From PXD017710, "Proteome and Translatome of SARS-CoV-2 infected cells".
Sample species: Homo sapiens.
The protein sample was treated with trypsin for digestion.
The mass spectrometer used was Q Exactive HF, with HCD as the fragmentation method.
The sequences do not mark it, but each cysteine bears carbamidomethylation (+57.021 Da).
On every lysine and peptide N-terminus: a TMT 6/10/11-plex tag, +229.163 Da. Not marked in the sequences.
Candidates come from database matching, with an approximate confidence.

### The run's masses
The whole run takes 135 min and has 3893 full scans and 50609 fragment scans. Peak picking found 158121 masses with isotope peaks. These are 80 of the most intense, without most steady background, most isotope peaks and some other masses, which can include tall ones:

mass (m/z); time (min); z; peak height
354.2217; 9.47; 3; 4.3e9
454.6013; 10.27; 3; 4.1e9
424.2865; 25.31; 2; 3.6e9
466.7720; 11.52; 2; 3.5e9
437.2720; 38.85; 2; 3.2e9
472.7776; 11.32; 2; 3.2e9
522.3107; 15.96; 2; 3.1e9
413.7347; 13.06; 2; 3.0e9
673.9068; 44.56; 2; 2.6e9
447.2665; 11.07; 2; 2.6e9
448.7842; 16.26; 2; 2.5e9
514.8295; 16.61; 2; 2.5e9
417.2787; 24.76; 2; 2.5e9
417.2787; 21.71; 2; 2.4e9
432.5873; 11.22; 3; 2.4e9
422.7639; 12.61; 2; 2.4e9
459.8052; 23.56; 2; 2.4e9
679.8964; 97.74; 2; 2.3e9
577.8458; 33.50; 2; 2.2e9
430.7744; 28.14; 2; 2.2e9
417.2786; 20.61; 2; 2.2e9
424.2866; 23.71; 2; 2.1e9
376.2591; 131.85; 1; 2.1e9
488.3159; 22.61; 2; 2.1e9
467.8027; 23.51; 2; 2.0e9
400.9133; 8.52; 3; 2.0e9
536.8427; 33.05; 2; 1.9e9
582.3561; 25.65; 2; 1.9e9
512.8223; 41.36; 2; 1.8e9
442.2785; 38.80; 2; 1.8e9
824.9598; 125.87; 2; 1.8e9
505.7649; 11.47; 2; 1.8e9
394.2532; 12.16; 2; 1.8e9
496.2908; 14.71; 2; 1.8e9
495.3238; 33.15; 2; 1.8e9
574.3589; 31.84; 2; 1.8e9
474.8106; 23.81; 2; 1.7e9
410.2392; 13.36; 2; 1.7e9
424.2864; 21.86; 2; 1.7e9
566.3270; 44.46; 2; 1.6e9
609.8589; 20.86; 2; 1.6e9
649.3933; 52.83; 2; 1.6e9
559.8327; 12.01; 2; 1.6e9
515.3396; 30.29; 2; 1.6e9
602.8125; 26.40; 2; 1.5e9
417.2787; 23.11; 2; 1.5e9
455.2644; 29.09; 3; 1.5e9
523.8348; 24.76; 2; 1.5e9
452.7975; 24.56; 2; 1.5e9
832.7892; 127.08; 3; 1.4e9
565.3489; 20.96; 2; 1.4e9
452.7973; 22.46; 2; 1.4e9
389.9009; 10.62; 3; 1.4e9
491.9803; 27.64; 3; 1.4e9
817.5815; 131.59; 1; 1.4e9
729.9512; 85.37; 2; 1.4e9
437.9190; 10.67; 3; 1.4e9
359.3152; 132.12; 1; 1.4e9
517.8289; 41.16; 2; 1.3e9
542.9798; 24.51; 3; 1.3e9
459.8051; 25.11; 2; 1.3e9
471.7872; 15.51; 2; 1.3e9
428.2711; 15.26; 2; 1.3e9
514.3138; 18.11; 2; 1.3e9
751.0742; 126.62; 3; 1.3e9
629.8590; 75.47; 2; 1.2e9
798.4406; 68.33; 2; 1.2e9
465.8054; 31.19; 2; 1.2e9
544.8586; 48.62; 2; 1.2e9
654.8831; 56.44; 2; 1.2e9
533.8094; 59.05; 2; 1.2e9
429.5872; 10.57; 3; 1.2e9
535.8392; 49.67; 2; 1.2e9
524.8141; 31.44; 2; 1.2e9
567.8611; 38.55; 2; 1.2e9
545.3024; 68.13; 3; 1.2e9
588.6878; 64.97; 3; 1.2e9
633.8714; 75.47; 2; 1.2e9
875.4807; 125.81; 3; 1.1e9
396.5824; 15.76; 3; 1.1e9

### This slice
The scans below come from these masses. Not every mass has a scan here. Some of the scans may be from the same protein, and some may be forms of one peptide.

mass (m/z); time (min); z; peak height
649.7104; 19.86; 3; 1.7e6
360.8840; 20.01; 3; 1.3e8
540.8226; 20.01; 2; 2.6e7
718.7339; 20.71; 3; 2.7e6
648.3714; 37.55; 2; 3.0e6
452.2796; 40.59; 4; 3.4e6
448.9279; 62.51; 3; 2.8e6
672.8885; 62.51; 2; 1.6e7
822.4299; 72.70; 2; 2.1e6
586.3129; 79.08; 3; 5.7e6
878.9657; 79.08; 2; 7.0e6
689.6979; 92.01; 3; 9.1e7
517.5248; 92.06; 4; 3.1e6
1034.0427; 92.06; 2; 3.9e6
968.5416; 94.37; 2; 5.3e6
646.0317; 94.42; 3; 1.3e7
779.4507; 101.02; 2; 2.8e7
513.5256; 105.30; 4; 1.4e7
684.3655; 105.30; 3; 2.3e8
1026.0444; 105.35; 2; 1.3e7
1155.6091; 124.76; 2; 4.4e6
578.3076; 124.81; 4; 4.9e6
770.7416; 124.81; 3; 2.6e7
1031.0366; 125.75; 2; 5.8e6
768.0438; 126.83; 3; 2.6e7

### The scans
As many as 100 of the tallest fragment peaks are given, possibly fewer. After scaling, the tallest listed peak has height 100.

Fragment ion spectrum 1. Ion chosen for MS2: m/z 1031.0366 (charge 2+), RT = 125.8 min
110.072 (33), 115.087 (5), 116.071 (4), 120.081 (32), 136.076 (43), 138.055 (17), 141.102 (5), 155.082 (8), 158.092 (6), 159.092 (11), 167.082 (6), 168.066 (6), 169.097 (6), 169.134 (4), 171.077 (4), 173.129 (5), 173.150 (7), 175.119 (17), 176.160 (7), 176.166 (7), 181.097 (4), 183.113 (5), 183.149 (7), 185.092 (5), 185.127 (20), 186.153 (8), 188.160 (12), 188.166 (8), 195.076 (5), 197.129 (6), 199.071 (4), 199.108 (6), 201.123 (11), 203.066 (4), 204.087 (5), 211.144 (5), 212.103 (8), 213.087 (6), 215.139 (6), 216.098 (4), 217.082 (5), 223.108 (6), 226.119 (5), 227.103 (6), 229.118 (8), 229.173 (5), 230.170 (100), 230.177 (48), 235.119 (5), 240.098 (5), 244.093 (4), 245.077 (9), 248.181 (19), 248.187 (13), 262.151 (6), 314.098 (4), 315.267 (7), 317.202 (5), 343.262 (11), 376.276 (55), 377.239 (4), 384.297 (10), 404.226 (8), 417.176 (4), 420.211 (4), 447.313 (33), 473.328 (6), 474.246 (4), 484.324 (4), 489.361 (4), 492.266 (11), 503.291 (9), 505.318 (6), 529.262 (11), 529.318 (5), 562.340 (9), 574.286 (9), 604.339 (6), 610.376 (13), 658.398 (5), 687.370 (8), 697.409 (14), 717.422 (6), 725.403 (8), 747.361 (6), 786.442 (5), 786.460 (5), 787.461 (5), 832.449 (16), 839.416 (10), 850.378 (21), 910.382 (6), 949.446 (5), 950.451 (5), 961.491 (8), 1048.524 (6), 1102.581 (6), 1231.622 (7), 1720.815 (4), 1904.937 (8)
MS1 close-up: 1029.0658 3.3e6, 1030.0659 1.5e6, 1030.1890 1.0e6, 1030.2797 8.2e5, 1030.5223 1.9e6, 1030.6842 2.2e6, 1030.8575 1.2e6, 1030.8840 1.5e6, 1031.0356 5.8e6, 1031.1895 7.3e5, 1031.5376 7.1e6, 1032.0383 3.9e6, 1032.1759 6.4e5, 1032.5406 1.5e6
Match: unknown

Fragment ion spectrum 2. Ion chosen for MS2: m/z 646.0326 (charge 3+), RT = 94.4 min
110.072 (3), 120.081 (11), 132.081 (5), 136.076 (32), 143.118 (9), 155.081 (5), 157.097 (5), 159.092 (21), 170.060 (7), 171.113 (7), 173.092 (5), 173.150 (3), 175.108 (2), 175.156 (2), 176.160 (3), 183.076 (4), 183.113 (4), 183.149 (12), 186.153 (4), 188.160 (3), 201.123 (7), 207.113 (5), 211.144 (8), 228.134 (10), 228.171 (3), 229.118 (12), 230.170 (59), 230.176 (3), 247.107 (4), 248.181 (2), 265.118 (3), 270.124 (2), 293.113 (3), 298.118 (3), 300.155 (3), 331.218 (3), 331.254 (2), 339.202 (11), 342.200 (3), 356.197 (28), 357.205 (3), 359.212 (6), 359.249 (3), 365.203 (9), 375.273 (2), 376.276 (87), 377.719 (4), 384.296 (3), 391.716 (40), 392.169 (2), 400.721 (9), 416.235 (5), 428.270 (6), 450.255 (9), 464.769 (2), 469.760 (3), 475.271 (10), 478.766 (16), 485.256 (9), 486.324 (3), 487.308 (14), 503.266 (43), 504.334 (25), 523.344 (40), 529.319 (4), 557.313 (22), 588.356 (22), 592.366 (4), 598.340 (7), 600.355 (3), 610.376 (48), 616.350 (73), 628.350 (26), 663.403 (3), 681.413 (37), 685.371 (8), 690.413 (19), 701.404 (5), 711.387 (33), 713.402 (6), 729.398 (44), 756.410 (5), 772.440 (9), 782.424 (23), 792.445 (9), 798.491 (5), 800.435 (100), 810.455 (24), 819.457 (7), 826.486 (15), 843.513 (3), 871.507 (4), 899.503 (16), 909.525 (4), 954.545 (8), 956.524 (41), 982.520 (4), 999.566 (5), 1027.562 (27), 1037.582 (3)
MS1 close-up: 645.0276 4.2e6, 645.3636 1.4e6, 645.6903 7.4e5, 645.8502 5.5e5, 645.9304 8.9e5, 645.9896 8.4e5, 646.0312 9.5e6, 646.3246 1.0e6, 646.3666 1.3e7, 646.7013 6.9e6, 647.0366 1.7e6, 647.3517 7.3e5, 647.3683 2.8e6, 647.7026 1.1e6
Match: PTEATAVGAVEASFK, 99%
From: Pyruvate kinase PKM (PKM, P14618)
Matched peaks: 120.081 -> imm F | 143.118 -> internal AV-CO | 155.081 -> internal AT-H2O | 157.097 -> internal VG | 171.113 -> internal AV | 173.092 -> internal AT | 201.123 -> internal VE-CO | 228.134 -> internal AVG | 229.118 -> internal VE | 230.170 -> cleaved tag | 300.155 -> internal AVE | 359.249 -> y1-NH3 | 376.276 -> y1 | 428.270 -> b2 | 523.344 -> y2 | 529.319 -> a3 | 557.313 -> b3 | 592.366 -> y3-H2O | 600.355 -> a4 | 610.376 -> y3 | 628.350 -> b4 | 663.403 -> y4-H2O | 681.413 -> y4 | 701.404 -> a5 | 711.387 -> b5-H2O | 729.398 -> b5 | 772.440 -> a6 | 782.424 -> b6-H2O | 792.445 -> y5-H2O | 800.435 -> b6 | 810.455 -> y5 | 871.507 -> a7 | 899.503 -> b7 | 909.525 -> y6 | 956.524 -> b8 | 999.566 -> a9 | 1027.562 -> b9 | 1037.582 -> y8

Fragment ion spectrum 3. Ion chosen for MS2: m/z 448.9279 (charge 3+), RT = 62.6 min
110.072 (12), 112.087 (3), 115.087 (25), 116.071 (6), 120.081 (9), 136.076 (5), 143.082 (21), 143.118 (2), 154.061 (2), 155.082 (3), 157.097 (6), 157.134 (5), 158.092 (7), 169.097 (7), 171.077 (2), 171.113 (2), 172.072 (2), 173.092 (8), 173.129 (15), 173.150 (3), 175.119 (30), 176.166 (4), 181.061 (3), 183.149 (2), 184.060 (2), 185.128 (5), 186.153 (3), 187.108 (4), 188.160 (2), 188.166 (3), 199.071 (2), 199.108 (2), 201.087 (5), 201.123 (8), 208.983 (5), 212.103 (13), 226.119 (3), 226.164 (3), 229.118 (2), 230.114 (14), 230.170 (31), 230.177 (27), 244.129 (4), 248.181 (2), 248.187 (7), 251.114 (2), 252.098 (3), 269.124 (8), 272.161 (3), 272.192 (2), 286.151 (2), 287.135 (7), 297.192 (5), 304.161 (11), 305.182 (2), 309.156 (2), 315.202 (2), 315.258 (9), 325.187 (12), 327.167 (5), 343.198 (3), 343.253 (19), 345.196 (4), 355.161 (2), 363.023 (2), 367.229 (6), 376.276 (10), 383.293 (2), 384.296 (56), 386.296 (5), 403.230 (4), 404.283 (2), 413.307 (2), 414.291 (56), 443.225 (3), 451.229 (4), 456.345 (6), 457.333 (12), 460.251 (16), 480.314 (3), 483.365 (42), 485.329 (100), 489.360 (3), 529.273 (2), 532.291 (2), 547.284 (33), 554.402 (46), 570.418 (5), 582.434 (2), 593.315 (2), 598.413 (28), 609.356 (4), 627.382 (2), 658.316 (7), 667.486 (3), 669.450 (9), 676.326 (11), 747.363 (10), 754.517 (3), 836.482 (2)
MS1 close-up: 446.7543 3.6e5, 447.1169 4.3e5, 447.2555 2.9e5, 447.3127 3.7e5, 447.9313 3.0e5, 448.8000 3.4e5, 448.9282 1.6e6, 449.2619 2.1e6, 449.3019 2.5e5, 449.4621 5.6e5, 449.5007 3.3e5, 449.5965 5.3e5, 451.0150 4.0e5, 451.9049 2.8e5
Match: LAAIAESGVER, 99%
From: Proteasome subunit beta type-6 (PSMB6, P28072)
Matched peaks: 112.087 -> imm R-NH3 | 115.087 -> internal AA-CO | 143.082 -> internal AA | 157.097 -> internal GV | 157.134 -> internal AI-CO | 158.092 -> y1-NH3 | 173.092 -> internal AE-CO | 175.119 -> y1 | 185.128 -> internal AI | 201.087 -> internal AE | 201.123 -> internal VE-CO | 226.119 -> internal SGV-H2O | 229.118 -> internal VE | 230.170 -> cleaved tag | 244.129 -> internal SGV | 286.151 -> y2-H2O | 287.135 -> y2-NH3 | 304.161 -> y2 | 315.258 -> a1 | 343.253 -> b1 | 386.296 -> a2 | 403.230 -> y3 | 414.291 -> b2 | 443.225 -> y4-NH3 | 457.333 -> a3 | 460.251 -> y4 | 485.329 -> b3 | 529.273 -> y5-H2O | 547.284 -> y5 | 570.418 -> a4 | 598.413 -> b4 | 658.316 -> y6-H2O | 669.450 -> b5 | 676.326 -> y6 | 747.363 -> y7

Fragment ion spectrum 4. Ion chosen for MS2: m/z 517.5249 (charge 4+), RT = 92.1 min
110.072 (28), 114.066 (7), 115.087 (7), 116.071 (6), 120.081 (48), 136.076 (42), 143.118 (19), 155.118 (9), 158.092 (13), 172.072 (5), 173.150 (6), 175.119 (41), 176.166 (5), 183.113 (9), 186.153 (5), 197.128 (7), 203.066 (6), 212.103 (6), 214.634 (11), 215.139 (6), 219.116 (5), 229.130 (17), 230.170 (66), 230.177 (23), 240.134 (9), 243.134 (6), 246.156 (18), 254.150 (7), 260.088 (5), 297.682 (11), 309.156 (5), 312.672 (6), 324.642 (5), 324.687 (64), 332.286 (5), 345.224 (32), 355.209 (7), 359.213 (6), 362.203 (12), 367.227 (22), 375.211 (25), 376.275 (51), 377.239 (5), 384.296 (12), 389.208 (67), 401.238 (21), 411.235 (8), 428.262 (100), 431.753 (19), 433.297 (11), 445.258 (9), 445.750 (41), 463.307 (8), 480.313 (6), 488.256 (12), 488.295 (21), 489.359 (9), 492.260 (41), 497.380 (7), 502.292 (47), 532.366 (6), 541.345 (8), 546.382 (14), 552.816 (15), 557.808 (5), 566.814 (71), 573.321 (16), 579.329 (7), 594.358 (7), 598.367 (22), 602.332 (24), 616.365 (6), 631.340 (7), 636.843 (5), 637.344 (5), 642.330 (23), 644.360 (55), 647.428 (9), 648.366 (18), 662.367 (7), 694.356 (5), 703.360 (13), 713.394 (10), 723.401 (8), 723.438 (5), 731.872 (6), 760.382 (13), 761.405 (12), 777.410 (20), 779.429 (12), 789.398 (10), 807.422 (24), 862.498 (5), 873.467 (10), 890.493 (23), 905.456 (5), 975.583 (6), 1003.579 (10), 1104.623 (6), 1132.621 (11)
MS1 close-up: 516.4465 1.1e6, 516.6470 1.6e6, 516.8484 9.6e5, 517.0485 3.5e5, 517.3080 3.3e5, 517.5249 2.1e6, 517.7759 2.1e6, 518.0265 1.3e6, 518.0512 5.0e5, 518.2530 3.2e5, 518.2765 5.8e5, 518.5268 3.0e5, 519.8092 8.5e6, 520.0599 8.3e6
Match: RFDEILEASDGIM[Oxidation]VAR, 99%
From: Pyruvate kinase PKM (PKM, P14618)
Matched peaks: 120.081 -> imm F | 158.092 -> y1-NH3 | 175.119 -> y1 | 203.066 -> internal SD | 215.139 -> internal EI-CO | 229.130 -> y2-NH3 | 230.170 -> cleaved tag | 243.134 -> internal EI | 246.156 -> y2 | 260.088 -> internal SDG | 324.687 -> b3²⁺ | 345.224 -> y3 | 389.208 -> b4²⁺ | 428.262 -> y4-CH4SO | 445.750 -> b5²⁺ | 492.260 -> y4 | 502.292 -> b6²⁺ | 541.345 -> y5-CH4SO | 557.808 -> b7-H2O²⁺ | 566.814 -> b7²⁺ | 598.367 -> y6-CH4SO | 602.332 -> b8²⁺ | 631.340 -> b3-NH3 | 636.843 -> b9-H2O²⁺ | 637.344 -> b9-H2O²⁺ isotope | 648.366 -> b3 | 662.367 -> y6 | 694.356 -> b10-H2O²⁺ | 703.360 -> b10²⁺ | 713.394 -> y7-CH4SO | 731.872 -> b11²⁺ | 760.382 -> b4-NH3 | 777.410 -> b4 | 862.498 -> a5 | 873.467 -> b5-NH3 | 890.493 -> b5 | 975.583 -> a6 | 1003.579 -> b6 | 1104.623 -> a7 | 1132.621 -> b7

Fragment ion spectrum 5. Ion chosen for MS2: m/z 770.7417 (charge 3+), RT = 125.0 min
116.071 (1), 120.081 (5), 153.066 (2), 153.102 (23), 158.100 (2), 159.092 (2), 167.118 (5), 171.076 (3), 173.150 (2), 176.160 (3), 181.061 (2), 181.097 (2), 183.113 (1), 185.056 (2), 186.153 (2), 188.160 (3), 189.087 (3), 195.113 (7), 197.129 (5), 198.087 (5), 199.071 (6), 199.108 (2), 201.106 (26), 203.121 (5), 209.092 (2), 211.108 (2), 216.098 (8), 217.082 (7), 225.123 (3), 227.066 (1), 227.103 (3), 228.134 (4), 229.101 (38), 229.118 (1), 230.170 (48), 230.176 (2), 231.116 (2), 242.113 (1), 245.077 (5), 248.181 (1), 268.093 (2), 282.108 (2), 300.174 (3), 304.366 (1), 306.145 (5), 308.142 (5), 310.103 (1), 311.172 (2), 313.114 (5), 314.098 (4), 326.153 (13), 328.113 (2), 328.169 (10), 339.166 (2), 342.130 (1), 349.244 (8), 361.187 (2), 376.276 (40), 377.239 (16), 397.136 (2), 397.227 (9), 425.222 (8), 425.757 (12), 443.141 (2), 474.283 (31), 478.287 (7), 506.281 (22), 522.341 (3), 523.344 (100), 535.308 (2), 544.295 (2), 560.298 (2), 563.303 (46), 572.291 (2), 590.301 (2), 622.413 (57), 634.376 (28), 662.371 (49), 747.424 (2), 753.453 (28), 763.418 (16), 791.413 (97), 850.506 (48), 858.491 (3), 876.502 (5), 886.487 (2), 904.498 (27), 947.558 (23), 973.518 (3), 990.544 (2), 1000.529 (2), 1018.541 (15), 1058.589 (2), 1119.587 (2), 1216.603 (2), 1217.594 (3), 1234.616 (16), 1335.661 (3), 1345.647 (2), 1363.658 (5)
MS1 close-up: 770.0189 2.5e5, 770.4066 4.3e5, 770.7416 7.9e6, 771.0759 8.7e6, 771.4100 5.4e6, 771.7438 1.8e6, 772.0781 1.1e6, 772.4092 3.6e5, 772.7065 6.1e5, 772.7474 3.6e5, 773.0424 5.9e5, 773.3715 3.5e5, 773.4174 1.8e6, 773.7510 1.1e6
Match: FEGVELNTDEPPMVFK, 99%
From: Ubiquitin carboxyl-terminal hydrolase 14 (USP14, P54578)
Matched peaks: 120.081 -> imm F | 167.118 -> internal PP-CO | 189.087 -> internal TD-CO | 195.113 -> internal PP | 198.087 -> internal NT-H2O | 199.071 -> internal TD-H2O | 199.108 -> internal EP-CO | 201.106 -> internal PM-CO | 203.121 -> internal MV-CO | 209.092 -> internal EP-H2O | 211.108 -> internal VE-H2O | 216.098 -> internal NT | 217.082 -> internal TD | 227.066 -> internal DE-H2O | 227.103 -> internal EP | 228.134 -> internal LN | 229.101 -> internal PM | 229.118 -> internal VE | 230.170 -> cleaved tag | 231.116 -> internal MV | 245.077 -> internal DE | 326.153 -> internal PPM | 328.169 -> internal PMV | 342.130 -> internal DEP | 349.244 -> a1 | 376.276 -> y1 | 377.239 -> b1 | 425.222 -> internal PPMV | 425.757 -> y5²⁺ | 474.283 -> y6²⁺ | 478.287 -> a2 | 506.281 -> b2 | 523.344 -> y2 | 535.308 -> a3 | 563.303 -> b3 | 572.291 -> internal PPMVF | 622.413 -> y3 | 634.376 -> a4 | 662.371 -> b4 | 753.453 -> y4 | 763.418 -> a5 | 791.413 -> b5 | 850.506 -> y5 | 876.502 -> a6 | 886.487 -> b6-H2O | 904.498 -> b6 | 947.558 -> y6 | 990.544 -> a7 | 1000.529 -> b7-H2O | 1018.541 -> b7 | 1058.589 -> y7-H2O | 1119.587 -> b8 | 1216.603 -> b9-H2O | 1217.594 -> b9-NH3 | 1234.616 -> b9 | 1335.661 -> a10 | 1345.647 -> b10-H2O | 1363.658 -> b10

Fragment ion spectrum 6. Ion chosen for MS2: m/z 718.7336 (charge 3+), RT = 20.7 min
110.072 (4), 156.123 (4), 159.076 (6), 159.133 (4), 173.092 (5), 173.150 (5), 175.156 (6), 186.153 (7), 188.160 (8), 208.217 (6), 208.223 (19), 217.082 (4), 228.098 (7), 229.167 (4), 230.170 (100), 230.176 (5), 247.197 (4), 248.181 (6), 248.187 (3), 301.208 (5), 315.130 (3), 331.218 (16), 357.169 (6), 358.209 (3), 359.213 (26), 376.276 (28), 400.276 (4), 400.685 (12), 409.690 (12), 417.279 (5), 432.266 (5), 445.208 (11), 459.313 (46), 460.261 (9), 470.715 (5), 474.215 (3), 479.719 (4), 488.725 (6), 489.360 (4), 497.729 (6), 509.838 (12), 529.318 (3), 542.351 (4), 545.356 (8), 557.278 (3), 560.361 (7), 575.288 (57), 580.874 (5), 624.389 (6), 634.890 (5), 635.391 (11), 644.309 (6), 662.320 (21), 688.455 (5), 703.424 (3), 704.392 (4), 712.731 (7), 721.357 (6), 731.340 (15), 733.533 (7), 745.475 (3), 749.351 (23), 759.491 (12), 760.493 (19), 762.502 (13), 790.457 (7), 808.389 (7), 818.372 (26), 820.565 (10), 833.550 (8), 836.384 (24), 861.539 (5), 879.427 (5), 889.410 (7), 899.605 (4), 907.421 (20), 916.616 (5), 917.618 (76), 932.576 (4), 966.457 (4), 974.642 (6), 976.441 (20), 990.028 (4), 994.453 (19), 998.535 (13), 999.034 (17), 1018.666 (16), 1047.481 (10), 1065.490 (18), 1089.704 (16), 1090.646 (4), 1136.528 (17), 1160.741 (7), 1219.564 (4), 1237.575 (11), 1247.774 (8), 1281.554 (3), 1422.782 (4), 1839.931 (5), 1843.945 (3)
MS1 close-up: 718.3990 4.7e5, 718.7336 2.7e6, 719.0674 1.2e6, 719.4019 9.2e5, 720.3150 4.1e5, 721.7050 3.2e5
Match: ETDSSSASAATPSKK, 99%
From: Ubiquitin carboxyl-terminal hydrolase 14 (USP14, P54578)
Matched peaks: 159.076 -> internal SA | 173.092 -> internal AT | 217.082 -> internal TD | 230.170 -> cleaved tag | 331.218 -> a1 | 359.213 -> b1 | 376.276 -> y1 | 432.266 -> a2 | 459.313 -> y4²⁺ | 460.261 -> b2 | 509.838 -> y5²⁺ | 542.351 -> internal PSK | 545.356 -> y6²⁺ | 557.278 -> b3-H2O | 575.288 -> b3 | 580.874 -> y7²⁺ | 624.389 -> y8²⁺ | 644.309 -> b4-H2O | 662.320 -> b4 | 703.424 -> y10²⁺ | 712.731 -> parent-H2O³⁺ | 721.357 -> a5 | 731.340 -> b5-H2O | 733.533 -> y2 | 749.351 -> b5 | 790.457 -> y12²⁺ | 808.389 -> a6 | 818.372 -> b6-H2O | 820.565 -> y3 | 836.384 -> b6 | 879.427 -> a7 | 889.410 -> b7-H2O | 899.605 -> y4-H2O | 907.421 -> b7 | 917.618 -> y4 | 966.457 -> a8 | 976.441 -> b8-H2O | 994.453 -> b8 | 1018.666 -> y5 | 1047.481 -> b9-H2O | 1065.490 -> b9 | 1089.704 -> y6 | 1136.528 -> b10 | 1160.741 -> y7 | 1219.564 -> b11-H2O | 1237.575 -> b11 | 1247.774 -> y8

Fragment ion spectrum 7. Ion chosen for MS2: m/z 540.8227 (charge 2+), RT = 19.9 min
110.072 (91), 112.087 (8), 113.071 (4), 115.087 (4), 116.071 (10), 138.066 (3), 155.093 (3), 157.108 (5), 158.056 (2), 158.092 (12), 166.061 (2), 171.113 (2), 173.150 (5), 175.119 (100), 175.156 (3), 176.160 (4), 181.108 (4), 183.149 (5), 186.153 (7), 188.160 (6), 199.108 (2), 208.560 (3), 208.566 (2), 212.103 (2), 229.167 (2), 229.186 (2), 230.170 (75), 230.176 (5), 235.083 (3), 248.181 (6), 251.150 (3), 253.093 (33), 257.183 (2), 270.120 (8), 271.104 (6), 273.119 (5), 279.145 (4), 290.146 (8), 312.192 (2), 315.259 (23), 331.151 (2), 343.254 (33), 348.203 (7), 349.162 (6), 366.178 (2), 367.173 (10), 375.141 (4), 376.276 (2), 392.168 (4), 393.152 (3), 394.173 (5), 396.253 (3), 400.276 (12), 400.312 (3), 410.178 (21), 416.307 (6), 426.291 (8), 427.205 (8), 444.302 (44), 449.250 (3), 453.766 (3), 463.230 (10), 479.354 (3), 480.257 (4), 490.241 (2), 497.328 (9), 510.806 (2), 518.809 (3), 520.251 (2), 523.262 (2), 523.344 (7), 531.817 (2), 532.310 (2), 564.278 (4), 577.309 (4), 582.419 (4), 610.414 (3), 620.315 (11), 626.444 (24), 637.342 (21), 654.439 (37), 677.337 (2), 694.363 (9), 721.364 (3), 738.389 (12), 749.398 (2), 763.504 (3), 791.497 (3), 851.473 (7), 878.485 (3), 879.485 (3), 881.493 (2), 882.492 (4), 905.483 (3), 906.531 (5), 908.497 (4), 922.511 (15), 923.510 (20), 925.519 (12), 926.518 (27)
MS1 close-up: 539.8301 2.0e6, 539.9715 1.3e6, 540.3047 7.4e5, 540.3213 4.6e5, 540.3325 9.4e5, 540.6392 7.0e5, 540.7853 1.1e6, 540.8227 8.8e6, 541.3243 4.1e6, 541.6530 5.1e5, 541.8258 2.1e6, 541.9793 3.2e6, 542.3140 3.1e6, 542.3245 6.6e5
Match: LTPIHDR, 95%
From: Proteasome subunit beta type-6 (PSMB6, P28072)
Matched peaks: 110.072 -> imm H | 112.087 -> imm R-NH3 | 157.108 -> y1-H2O | 158.092 -> y1-NH3 | 171.113 -> internal TP-CO | 175.119 -> y1 | 199.108 -> internal TP | 230.170 -> cleaved tag | 251.150 -> internal IH | 253.093 -> internal HD | 273.119 -> y2-NH3 | 290.146 -> y2 | 312.192 -> internal TPI | 315.259 -> a1 | 343.254 -> b1 | 348.203 -> internal PIH | 366.178 -> internal IHD | 396.253 -> b5²⁺ | 410.178 -> y3-NH3 | 416.307 -> a2 | 426.291 -> b2-H2O | 427.205 -> y3 | 444.302 -> b2 | 449.250 -> internal TPIH | 453.766 -> b6²⁺ | 463.230 -> internal PIHD | 523.262 -> y4-NH3 | 523.344 -> b3-H2O | 531.817 -> parent-H2O²⁺ | 532.310 -> parent-NH3²⁺ | 620.315 -> y5-NH3 | 626.444 -> a4 | 637.342 -> y5 | 654.439 -> b4 | 721.364 -> y6-NH3 | 738.389 -> y6 | 763.504 -> a5 | 791.497 -> b5 | 906.531 -> b6

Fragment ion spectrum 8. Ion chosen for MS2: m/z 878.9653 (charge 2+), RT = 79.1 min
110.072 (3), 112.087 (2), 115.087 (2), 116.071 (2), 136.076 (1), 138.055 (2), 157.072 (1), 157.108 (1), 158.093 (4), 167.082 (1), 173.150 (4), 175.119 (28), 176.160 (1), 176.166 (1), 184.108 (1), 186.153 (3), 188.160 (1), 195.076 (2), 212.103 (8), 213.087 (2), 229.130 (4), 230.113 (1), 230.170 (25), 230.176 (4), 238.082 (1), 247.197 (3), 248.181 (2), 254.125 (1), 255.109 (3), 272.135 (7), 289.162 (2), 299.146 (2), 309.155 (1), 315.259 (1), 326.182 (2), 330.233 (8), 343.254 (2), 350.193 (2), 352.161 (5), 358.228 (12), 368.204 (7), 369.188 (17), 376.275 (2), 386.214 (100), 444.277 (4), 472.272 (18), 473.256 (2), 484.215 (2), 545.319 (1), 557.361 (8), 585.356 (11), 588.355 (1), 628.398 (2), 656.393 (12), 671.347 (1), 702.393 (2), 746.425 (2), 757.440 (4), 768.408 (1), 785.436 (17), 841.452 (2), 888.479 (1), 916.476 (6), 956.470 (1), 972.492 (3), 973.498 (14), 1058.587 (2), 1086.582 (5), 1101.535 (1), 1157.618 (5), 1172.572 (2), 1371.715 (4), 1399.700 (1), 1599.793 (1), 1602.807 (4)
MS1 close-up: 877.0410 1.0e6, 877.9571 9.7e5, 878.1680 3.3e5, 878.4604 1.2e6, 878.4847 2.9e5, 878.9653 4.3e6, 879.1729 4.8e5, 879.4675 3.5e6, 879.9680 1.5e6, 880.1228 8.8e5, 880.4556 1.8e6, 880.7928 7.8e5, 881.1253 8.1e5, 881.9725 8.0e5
Match: QNLAEMGLAVDPNR, 99%
From: Nucleolar protein 16 (NOP16, Q9Y3C1)
Matched peaks: 112.087 -> imm R-NH3 | 157.108 -> y1-H2O | 158.093 -> y1-NH3 | 175.119 -> y1 | 184.108 -> internal PN-CO | 212.103 -> internal PN | 213.087 -> internal DP | 230.170 -> cleaved tag | 272.135 -> y2-NH3 | 289.162 -> y2 | 330.233 -> a1 | 358.228 -> b1 | 368.204 -> y3-H2O | 369.188 -> y3-NH3 | 386.214 -> y3 | 444.277 -> a2 | 472.272 -> b2 | 484.215 -> y4-NH3 | 557.361 -> a3 | 585.356 -> b3 | 628.398 -> a4 | 656.393 -> b4 | 671.347 -> y6 | 757.440 -> a5 | 768.408 -> b5-NH3 | 785.436 -> b5 | 841.452 -> y8 | 888.479 -> a6 | 916.476 -> b6 | 956.470 -> b7-NH3 | 972.492 -> y9 | 973.498 -> b7 | 1058.587 -> a8 | 1086.582 -> b8 | 1101.535 -> y10 | 1157.618 -> b9 | 1172.572 -> y11 | 1371.715 -> b11 | 1399.700 -> y13

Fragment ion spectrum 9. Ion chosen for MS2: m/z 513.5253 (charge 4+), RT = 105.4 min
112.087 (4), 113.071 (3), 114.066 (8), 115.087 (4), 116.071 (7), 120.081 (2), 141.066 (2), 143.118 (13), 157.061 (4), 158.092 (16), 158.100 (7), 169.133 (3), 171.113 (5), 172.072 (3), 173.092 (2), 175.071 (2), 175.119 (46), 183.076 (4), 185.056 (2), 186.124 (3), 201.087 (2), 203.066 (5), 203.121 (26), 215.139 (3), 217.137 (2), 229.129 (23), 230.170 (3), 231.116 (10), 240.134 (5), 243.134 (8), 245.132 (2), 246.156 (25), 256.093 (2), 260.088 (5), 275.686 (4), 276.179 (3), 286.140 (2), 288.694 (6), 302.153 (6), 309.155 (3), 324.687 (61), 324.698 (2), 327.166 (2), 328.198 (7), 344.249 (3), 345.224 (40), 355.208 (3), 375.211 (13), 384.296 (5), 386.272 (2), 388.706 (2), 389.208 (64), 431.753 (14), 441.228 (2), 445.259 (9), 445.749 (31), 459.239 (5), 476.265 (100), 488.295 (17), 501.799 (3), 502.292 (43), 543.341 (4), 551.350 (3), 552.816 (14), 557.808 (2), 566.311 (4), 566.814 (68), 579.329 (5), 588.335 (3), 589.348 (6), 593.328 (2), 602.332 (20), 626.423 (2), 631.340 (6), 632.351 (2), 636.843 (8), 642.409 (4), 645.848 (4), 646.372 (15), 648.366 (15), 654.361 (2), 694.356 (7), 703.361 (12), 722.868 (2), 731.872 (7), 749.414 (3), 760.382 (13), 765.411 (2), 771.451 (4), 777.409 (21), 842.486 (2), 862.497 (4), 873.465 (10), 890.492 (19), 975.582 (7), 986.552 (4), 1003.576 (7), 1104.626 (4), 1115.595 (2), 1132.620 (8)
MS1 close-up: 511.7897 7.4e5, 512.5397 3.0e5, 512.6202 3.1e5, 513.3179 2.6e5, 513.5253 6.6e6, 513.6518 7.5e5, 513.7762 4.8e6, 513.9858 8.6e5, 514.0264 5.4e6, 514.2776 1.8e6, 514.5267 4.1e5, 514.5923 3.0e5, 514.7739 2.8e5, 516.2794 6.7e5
Relative to scan 4, this peptide measures about 16.00 Da lighter. The peaks in common include that scan's b7, b7²⁺, b8²⁺, b10²⁺, b11²⁺, y1, y2 and y3. Shifted by that mass: that scan's y4 to 476.265, y6 to 646.372.
Match: RFDEILEASDGIMVAR, 99%
From: Pyruvate kinase PKM (PKM, P14618)
Matched peaks: 112.087 -> imm R-NH3 | 120.081 -> imm F | 143.118 -> internal GI-CO | 158.092 -> y1-NH3 | 171.113 -> internal GI | 173.092 -> internal EA-CO | 175.071 -> internal SD-CO | 175.119 -> y1 | 183.076 -> internal EA-H2O | 185.056 -> internal SD-H2O | 201.087 -> internal EA | 203.066 -> internal SD | 203.121 -> internal MV-CO | 215.139 -> internal EI-CO | 217.137 -> internal IM-CO | 229.129 -> y2-NH3 | 230.170 -> cleaved tag | 231.116 -> internal MV | 243.134 -> internal EI | 245.132 -> internal IM | 246.156 -> y2 | 260.088 -> internal SDG | 286.140 -> internal DGI | 302.153 -> internal GIM | 324.687 -> b3²⁺ | 328.198 -> y3-NH3 | 345.224 -> y3 | 386.272 -> b1 | 389.208 -> b4²⁺ | 445.749 -> b5²⁺ | 459.239 -> y4-NH3 | 476.265 -> y4 | 502.292 -> b6²⁺ | 557.808 -> b7-H2O²⁺ | 566.814 -> b7²⁺ | 589.348 -> y5 | 593.328 -> b8-H2O²⁺ | 602.332 -> b8²⁺ | 631.340 -> b3-NH3 | 636.843 -> b9-H2O²⁺ | 645.848 -> b9²⁺ | 646.372 -> y6 | 648.366 -> b3 | 694.356 -> b10-H2O²⁺ | 703.361 -> b10²⁺ | 722.868 -> b11-H2O²⁺ | 731.872 -> b11²⁺ | 749.414 -> a4 | 760.382 -> b4-NH3 | 777.409 -> b4 | 862.497 -> a5 | 873.465 -> b5-NH3 | 890.492 -> b5 | 975.582 -> a6 | 986.552 -> b6-NH3 | 1003.576 -> b6 | 1104.626 -> a7 | 1115.595 -> b7-NH3 | 1132.620 -> b7

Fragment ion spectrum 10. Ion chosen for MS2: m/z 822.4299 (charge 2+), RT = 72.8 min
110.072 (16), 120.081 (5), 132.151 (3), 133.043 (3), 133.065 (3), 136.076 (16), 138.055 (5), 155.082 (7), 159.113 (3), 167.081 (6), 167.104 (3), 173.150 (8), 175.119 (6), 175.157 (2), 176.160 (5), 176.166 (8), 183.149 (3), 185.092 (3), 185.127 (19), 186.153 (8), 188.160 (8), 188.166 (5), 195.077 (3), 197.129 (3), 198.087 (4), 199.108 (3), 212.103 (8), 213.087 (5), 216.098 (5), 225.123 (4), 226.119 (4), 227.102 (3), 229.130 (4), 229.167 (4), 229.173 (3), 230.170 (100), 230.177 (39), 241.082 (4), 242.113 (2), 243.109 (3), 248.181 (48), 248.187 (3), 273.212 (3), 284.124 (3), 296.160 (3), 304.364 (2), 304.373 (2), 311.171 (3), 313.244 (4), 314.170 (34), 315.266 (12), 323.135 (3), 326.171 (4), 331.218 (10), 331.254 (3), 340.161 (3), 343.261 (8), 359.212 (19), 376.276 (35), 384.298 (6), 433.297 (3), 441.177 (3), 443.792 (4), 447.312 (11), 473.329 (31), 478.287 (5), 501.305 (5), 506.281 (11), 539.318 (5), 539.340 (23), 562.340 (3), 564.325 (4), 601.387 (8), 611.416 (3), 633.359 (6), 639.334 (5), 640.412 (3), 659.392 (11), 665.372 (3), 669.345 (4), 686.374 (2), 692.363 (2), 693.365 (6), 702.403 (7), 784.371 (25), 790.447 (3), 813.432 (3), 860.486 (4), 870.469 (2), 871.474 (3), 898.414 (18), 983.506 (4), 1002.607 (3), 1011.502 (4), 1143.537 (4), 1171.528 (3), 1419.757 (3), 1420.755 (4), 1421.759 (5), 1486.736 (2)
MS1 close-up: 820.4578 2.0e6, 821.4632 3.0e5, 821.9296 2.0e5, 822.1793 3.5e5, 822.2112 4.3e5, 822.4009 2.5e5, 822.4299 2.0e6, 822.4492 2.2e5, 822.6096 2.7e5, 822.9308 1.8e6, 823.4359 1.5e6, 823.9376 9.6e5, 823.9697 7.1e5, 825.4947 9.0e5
Match: EFYDNLCPK, 99%
From: Active breakpoint cluster region-related protein (ABR, Q12979)
Matched peaks: 120.081 -> imm F | 133.043 -> imm C(cam) | 136.076 -> imm Y | 230.170 -> cleaved tag | 331.218 -> a1 | 359.212 -> b1 | 376.276 -> y1 | 473.329 -> y2 | 478.287 -> a2 | 506.281 -> b2 | 633.359 -> y3 | 669.345 -> b3 | 784.371 -> b4 | 860.486 -> y5 | 898.414 -> b5 | 983.506 -> a6 | 1011.502 -> b6 | 1143.537 -> a7 | 1171.528 -> b7

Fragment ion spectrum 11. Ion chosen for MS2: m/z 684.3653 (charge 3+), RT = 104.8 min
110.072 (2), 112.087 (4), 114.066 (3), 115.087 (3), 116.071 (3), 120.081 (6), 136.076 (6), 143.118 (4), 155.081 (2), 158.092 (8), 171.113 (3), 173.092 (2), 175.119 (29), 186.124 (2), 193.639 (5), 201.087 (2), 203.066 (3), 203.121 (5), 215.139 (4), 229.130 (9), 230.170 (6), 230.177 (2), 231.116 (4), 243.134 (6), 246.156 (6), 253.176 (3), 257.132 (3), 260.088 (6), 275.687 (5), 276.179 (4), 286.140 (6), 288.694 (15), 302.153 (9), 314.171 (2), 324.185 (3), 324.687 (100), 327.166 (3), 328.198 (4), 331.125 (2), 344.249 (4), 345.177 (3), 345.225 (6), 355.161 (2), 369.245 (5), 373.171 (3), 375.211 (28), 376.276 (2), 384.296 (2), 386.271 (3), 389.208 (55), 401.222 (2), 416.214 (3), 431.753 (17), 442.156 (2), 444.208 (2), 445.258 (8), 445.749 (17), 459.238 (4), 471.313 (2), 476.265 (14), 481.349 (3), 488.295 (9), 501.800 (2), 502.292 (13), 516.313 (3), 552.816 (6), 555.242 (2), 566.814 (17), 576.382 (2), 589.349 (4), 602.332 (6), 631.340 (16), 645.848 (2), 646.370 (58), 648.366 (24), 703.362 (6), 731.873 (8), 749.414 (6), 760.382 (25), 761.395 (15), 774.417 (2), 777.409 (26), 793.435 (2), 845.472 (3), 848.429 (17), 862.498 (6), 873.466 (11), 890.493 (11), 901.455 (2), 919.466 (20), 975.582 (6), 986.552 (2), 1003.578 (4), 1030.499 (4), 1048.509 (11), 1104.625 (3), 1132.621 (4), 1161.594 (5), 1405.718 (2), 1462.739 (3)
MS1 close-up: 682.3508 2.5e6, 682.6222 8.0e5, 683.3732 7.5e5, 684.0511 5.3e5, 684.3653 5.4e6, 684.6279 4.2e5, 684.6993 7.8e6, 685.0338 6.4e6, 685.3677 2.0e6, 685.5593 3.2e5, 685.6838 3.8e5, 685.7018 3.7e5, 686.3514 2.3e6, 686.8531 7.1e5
The same neutral mass as scan 9, in a different charge state. Recurring here: scan 9's b10²⁺, b11²⁺, y1, y2, y3, y4, y5 and y6.
Match: RFDEILEASDGIMVAR, 99%
From: Pyruvate kinase PKM (PKM, P14618)
Matched peaks: 112.087 -> imm R-NH3 | 120.081 -> imm F | 143.118 -> internal GI-CO | 158.092 -> y1-NH3 | 171.113 -> internal GI | 173.092 -> internal EA-CO | 175.119 -> y1 | 193.639 -> b1²⁺ | 201.087 -> internal EA | 203.066 -> internal SD | 203.121 -> internal MV-CO | 215.139 -> internal EI-CO | 229.130 -> y2-NH3 | 230.170 -> cleaved tag | 231.116 -> internal MV | 243.134 -> internal EI | 246.156 -> y2 | 260.088 -> internal SDG | 286.140 -> internal DGI | 302.153 -> internal GIM | 314.171 -> internal LEA | 324.687 -> b3²⁺ | 328.198 -> y3-NH3 | 331.125 -> internal ASDG | 345.225 -> y3 | 373.171 -> internal SDGI | 386.271 -> b1 | 389.208 -> b4²⁺ | 401.222 -> internal GIMV | 445.749 -> b5²⁺ | 459.238 -> y4-NH3 | 476.265 -> y4 | 502.292 -> b6²⁺ | 516.313 -> b2-NH3 | 566.814 -> b7²⁺ | 589.349 -> y5 | 602.332 -> b8²⁺ | 631.340 -> b3-NH3 | 645.848 -> b9²⁺ | 646.370 -> y6 | 648.366 -> b3 | 703.362 -> b10²⁺ | 731.873 -> b11²⁺ | 749.414 -> a4 | 760.382 -> b4-NH3 | 761.395 -> y7 | 777.409 -> b4 | 848.429 -> y8 | 862.498 -> a5 | 873.466 -> b5-NH3 | 890.493 -> b5 | 901.455 -> y9-H2O | 919.466 -> y9 | 975.582 -> a6 | 986.552 -> b6-NH3 | 1003.578 -> b6 | 1030.499 -> y10-H2O | 1048.509 -> y10 | 1104.625 -> a7 | 1132.621 -> b7 | 1161.594 -> y11 | 1405.718 -> b10 | 1462.739 -> b11

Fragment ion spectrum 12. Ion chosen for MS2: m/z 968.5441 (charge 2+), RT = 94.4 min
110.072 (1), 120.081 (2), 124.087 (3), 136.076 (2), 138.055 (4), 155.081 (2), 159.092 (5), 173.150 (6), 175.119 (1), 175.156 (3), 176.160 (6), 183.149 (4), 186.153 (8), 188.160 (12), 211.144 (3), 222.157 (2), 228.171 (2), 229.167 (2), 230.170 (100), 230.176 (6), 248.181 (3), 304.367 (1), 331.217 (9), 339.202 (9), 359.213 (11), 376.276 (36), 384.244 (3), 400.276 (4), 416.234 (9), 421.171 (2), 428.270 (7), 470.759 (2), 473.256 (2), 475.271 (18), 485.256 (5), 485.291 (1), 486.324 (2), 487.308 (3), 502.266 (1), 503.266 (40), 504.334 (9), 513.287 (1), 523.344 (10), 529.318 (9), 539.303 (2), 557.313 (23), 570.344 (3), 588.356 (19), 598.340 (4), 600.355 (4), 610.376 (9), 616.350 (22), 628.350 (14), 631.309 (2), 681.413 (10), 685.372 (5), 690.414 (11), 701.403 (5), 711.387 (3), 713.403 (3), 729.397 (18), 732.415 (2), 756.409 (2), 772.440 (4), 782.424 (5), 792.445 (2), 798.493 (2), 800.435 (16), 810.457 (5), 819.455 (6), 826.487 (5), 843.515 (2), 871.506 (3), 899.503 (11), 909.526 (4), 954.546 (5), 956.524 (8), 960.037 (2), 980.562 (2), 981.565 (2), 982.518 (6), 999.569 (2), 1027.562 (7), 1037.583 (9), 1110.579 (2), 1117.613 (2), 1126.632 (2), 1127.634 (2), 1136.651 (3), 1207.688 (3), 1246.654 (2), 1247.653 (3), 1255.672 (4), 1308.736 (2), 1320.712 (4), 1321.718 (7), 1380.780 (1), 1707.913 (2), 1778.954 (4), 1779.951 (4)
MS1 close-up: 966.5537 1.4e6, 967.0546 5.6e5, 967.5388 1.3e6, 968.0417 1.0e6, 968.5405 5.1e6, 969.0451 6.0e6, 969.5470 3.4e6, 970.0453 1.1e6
Same neutral mass as scan 2, at another charge and at about the same time. Shared peaks include scan 2's b9, y1, y2, y3, y4, y5, y6 and y8.
Match: PTEATAVGAVEASFK, 99%
From: Pyruvate kinase PKM (PKM, P14618)
Matched peaks: 120.081 -> imm F | 230.170 -> cleaved tag | 376.276 -> y1 | 400.276 -> a2 | 428.270 -> b2 | 523.344 -> y2 | 529.318 -> a3 | 539.303 -> b3-H2O | 557.313 -> b3 | 600.355 -> a4 | 610.376 -> y3 | 628.350 -> b4 | 681.413 -> y4 | 701.403 -> a5 | 711.387 -> b5-H2O | 729.397 -> b5 | 772.440 -> a6 | 782.424 -> b6-H2O | 792.445 -> y5-H2O | 800.435 -> b6 | 810.457 -> y5 | 871.506 -> a7 | 899.503 -> b7 | 909.526 -> y6 | 956.524 -> b8 | 960.037 -> parent-NH3²⁺ | 980.562 -> y7 | 981.565 -> y7 isotope | 999.569 -> a9 | 1027.562 -> b9 | 1037.583 -> y8 | 1126.632 -> b10 | 1127.634 -> b10 isotope | 1136.651 -> y9 | 1207.688 -> y10 | 1255.672 -> b11 | 1308.736 -> y11

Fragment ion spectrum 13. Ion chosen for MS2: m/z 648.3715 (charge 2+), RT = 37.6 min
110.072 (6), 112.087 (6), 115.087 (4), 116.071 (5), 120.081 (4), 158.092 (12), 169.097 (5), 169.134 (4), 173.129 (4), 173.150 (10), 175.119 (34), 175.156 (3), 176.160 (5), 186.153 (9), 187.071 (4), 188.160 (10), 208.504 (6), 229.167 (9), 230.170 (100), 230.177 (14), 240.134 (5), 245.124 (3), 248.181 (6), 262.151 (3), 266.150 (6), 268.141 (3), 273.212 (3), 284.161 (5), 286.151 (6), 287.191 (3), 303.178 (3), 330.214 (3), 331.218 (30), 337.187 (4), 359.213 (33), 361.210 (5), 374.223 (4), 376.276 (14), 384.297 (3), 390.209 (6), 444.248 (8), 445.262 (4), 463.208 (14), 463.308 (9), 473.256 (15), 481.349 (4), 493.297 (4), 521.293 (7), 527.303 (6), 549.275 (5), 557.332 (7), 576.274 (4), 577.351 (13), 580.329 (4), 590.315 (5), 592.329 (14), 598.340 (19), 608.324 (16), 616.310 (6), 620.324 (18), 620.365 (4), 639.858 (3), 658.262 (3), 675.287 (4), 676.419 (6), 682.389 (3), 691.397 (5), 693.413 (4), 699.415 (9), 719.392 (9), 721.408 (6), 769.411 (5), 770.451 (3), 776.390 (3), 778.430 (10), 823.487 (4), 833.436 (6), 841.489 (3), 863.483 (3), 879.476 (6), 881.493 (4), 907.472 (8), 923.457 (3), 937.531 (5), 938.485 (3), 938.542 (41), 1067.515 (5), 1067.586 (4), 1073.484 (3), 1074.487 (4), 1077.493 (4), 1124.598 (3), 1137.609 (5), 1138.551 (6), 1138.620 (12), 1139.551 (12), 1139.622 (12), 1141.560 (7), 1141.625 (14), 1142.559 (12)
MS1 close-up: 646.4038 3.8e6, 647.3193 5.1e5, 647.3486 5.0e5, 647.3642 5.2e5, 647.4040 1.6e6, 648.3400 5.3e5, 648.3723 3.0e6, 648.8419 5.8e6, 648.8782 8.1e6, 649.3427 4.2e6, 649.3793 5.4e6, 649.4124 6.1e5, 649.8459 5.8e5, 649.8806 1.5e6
Match: ENFVNSK, 99%
From: ATP-dependent RNA helicase DHX33 (DHX33, Q9H6R0)
Matched peaks: 120.081 -> imm F | 230.170 -> cleaved tag | 331.218 -> a1 | 359.213 -> b1 | 376.276 -> y1 | 445.262 -> a2 | 463.308 -> y2 | 473.256 -> b2 | 577.351 -> y3 | 592.329 -> a3 | 620.324 -> b3 | 639.858 -> parent-NH3²⁺ | 676.419 -> y4 | 691.397 -> a4 | 719.392 -> b4 | 823.487 -> y5 | 833.436 -> b5 | 937.531 -> y6

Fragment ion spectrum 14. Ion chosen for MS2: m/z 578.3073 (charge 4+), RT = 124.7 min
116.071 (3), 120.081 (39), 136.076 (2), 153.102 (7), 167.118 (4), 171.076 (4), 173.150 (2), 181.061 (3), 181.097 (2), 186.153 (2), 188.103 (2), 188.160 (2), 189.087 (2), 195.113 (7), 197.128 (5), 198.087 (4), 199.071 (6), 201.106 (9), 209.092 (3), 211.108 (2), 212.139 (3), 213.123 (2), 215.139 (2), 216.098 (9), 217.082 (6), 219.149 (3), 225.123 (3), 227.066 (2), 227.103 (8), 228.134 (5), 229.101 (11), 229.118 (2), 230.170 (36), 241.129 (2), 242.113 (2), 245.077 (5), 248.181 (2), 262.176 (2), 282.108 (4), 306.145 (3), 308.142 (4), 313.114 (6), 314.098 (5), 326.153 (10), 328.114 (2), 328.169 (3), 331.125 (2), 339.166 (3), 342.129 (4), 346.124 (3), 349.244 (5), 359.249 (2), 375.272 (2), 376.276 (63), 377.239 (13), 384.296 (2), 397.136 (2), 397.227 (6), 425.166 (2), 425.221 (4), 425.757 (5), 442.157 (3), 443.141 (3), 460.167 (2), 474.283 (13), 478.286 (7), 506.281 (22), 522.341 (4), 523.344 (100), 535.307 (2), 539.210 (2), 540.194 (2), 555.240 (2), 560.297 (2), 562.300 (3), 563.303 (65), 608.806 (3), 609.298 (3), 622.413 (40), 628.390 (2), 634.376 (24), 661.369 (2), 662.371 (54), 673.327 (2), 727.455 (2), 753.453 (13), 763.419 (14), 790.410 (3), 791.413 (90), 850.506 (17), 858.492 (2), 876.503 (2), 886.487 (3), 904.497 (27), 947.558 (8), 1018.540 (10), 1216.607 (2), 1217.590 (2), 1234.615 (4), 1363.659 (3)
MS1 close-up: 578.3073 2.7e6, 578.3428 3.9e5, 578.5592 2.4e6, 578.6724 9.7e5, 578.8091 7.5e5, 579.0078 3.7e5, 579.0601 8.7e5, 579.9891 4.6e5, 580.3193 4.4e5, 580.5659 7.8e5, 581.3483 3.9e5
The same neutral mass as scan 5, in a different charge state and at about the same time. The peaks in common include scan 5's y1, y2, y3, y4, y5, y5²⁺, y6 and y6²⁺.
Match: FEGVELNTDEPPMVFK, 99%
From: Ubiquitin carboxyl-terminal hydrolase 14 (USP14, P54578)
Matched peaks: 120.081 -> imm F | 167.118 -> internal PP-CO | 188.103 -> internal NT-CO | 189.087 -> internal TD-CO | 195.113 -> internal PP | 198.087 -> internal NT-H2O | 199.071 -> internal TD-H2O | 201.106 -> internal PM-CO | 209.092 -> internal EP-H2O | 211.108 -> internal VE-H2O | 216.098 -> internal NT | 217.082 -> internal TD | 227.066 -> internal DE-H2O | 227.103 -> internal EP | 228.134 -> internal LN | 229.101 -> internal PM | 229.118 -> internal VE | 230.170 -> cleaved tag | 245.077 -> internal DE | 262.176 -> y2²⁺ | 313.114 -> internal NTD-H2O | 326.153 -> internal PPM | 328.114 -> internal TDE-H2O | 328.169 -> internal PMV | 331.125 -> internal NTD | 342.129 -> internal DEP | 346.124 -> internal TDE | 349.244 -> a1 | 359.249 -> y1-NH3 | 376.276 -> y1 | 377.239 -> b1 | 425.221 -> internal PPMV | 425.757 -> y5²⁺ | 460.167 -> internal NTDE | 474.283 -> y6²⁺ | 478.286 -> a2 | 506.281 -> b2 | 523.344 -> y2 | 535.307 -> a3 | 563.303 -> b3 | 622.413 -> y3 | 634.376 -> a4 | 662.371 -> b4 | 753.453 -> y4 | 763.419 -> a5 | 791.413 -> b5 | 850.506 -> y5 | 876.503 -> a6 | 886.487 -> b6-H2O | 904.497 -> b6 | 947.558 -> y6 | 1018.540 -> b7 | 1216.607 -> b9-H2O | 1217.590 -> b9-NH3 | 1234.615 -> b9 | 1363.659 -> b10

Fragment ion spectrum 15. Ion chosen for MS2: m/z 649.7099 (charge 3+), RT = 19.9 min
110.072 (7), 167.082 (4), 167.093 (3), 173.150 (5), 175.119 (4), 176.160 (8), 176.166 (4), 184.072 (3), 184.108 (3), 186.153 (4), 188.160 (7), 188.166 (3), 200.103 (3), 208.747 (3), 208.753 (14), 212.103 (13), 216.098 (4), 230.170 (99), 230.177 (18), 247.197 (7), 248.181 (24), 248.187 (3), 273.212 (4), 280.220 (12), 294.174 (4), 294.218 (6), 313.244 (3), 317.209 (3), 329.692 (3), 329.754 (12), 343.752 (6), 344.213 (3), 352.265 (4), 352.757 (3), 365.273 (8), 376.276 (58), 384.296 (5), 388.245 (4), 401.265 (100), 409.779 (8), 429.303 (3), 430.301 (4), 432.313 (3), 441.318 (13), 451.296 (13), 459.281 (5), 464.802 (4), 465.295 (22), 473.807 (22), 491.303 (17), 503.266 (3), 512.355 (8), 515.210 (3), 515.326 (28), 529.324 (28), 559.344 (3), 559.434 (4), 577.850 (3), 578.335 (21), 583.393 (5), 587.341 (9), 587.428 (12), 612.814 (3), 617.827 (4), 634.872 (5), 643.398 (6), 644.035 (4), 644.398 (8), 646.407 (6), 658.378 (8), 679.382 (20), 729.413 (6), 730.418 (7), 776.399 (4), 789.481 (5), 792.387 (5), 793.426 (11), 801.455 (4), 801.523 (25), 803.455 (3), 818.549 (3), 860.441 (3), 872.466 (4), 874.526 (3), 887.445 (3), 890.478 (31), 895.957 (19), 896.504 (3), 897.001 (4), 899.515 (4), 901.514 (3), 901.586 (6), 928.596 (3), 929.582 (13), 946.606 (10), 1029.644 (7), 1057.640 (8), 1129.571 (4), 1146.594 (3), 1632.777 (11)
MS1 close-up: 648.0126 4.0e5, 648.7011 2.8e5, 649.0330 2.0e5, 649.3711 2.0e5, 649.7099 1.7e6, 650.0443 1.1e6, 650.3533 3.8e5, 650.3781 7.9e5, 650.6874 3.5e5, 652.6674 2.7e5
Match: KVN[Deamidated]QQPNTSDK, 99%
From: Ubiquitin carboxyl-terminal hydrolase 14 (USP14, P54578)
Matched peaks: 184.108 -> internal PN-CO | 212.103 -> internal PN | 216.098 -> internal NT | 230.170 -> cleaved tag | 294.218 -> b1²⁺ | 343.752 -> b2²⁺ | 376.276 -> y1 | 401.265 -> b3²⁺ | 465.295 -> b4²⁺ | 491.303 -> y2 | 515.210 -> internal PNTSD | 529.324 -> b5²⁺ | 559.434 -> a1 | 577.850 -> b6²⁺ | 578.335 -> y3 | 587.428 -> b1 | 634.872 -> b7²⁺ | 644.035 -> parent-NH3³⁺ | 679.382 -> y4 | 776.399 -> y5-NH3 | 793.426 -> y5 | 801.523 -> b3 | 872.466 -> y6-H2O | 890.478 -> y6 | 901.586 -> a4 | 929.582 -> b4 | 1029.644 -> a5 | 1057.640 -> b5 | 1129.571 -> y8-NH3 | 1146.594 -> y8

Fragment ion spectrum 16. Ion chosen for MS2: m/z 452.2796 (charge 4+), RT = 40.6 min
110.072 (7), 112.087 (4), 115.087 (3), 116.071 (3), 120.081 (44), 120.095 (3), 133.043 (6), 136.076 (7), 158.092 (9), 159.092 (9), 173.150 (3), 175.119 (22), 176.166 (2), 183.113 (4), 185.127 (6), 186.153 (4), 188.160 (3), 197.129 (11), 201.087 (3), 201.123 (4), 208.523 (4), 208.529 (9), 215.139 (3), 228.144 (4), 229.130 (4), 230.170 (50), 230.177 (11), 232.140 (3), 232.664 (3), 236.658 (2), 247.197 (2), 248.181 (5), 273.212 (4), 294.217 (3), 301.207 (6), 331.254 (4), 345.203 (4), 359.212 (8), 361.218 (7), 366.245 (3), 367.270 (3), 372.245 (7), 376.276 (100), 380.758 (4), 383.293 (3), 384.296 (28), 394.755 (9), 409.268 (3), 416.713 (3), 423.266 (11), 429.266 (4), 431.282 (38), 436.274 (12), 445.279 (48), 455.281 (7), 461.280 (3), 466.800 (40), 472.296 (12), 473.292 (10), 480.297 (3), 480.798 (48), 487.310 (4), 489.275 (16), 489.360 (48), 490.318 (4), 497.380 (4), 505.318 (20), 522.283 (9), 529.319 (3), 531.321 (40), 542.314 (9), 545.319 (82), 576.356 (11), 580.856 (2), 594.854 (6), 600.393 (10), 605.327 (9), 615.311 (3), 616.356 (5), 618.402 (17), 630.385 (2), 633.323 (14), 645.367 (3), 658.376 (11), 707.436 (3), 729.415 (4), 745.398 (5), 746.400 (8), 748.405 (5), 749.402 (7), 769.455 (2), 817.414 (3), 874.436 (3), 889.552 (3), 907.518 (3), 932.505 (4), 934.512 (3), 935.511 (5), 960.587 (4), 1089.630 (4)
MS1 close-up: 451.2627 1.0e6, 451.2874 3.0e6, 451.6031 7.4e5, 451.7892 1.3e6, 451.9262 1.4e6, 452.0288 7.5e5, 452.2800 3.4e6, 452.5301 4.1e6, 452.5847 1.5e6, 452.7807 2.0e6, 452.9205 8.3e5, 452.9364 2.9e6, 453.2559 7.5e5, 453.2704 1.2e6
Match: KGSGTAEVELK, 99%
From: Pyruvate kinase PKM (PKM, P14618)
Matched peaks: 230.170 -> cleaved tag | 294.217 -> b1²⁺ | 366.245 -> b3²⁺ | 376.276 -> y1 | 394.755 -> b4²⁺ | 436.274 -> b5-H2O²⁺ | 445.279 -> b5²⁺ | 480.798 -> b6²⁺ | 489.360 -> y2 | 545.319 -> b7²⁺ | 594.854 -> b8²⁺ | 600.393 -> y3-H2O | 618.402 -> y3 | 889.552 -> b5 | 960.587 -> b6 | 1089.630 -> b7

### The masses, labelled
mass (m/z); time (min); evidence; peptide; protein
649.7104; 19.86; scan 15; KVN[Deamidated]QQPNTSDK; USP14
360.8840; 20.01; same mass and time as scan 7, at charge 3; LTPIHDR; PSMB6
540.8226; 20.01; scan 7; LTPIHDR; PSMB6
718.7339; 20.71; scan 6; ETDSSSASAATPSKK; USP14
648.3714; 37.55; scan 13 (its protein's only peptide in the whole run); ENFVNSK; DHX33 (rests on one peptide)
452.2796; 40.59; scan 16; KGSGTAEVELK; PKM
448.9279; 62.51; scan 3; LAAIAESGVER; PSMB6
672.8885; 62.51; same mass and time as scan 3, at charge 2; LAAIAESGVER; PSMB6
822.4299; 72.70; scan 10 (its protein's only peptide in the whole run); EFYDNLCPK; ABR (rests on one peptide)
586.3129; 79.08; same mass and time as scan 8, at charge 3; QNLAEMGLAVDPNR; NOP16
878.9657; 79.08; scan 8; QNLAEMGLAVDPNR; NOP16
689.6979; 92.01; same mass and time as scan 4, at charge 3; RFDEILEASDGIM[Oxidation]VAR; PKM
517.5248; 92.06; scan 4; RFDEILEASDGIM[Oxidation]VAR; PKM
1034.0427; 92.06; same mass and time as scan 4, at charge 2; RFDEILEASDGIM[Oxidation]VAR; PKM
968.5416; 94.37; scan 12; PTEATAVGAVEASFK; PKM
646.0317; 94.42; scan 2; PTEATAVGAVEASFK; PKM
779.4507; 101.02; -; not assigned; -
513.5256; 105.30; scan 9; RFDEILEASDGIMVAR; PKM
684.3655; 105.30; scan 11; RFDEILEASDGIMVAR; PKM
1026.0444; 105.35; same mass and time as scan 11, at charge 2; RFDEILEASDGIMVAR; PKM
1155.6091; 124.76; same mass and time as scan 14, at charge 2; FEGVELNTDEPPMVFK; USP14
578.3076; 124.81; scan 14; FEGVELNTDEPPMVFK; USP14
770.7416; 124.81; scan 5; FEGVELNTDEPPMVFK; USP14
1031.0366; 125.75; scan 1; not assigned; -
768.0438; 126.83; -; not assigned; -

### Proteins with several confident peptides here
- Scans 2, 4, 9, 11, 12 and 16: 3 peptides of Pyruvate kinase PKM (PKM, P14618). These scans cover residues 125-135, 279-294 and 408-422 of its 531 residues.
- Scans 3 and 7: 2 peptides of Proteasome subunit beta type-6 (PSMB6, P28072). These scans cover residues 68-74 and 210-220 of its 239 residues.
- Scans 5, 6, 14 and 15: 3 peptides of Ubiquitin carboxyl-terminal hydrolase 14 (USP14, P54578). These scans cover residues 15-30, 225-239 and 381-391 of its 494 residues.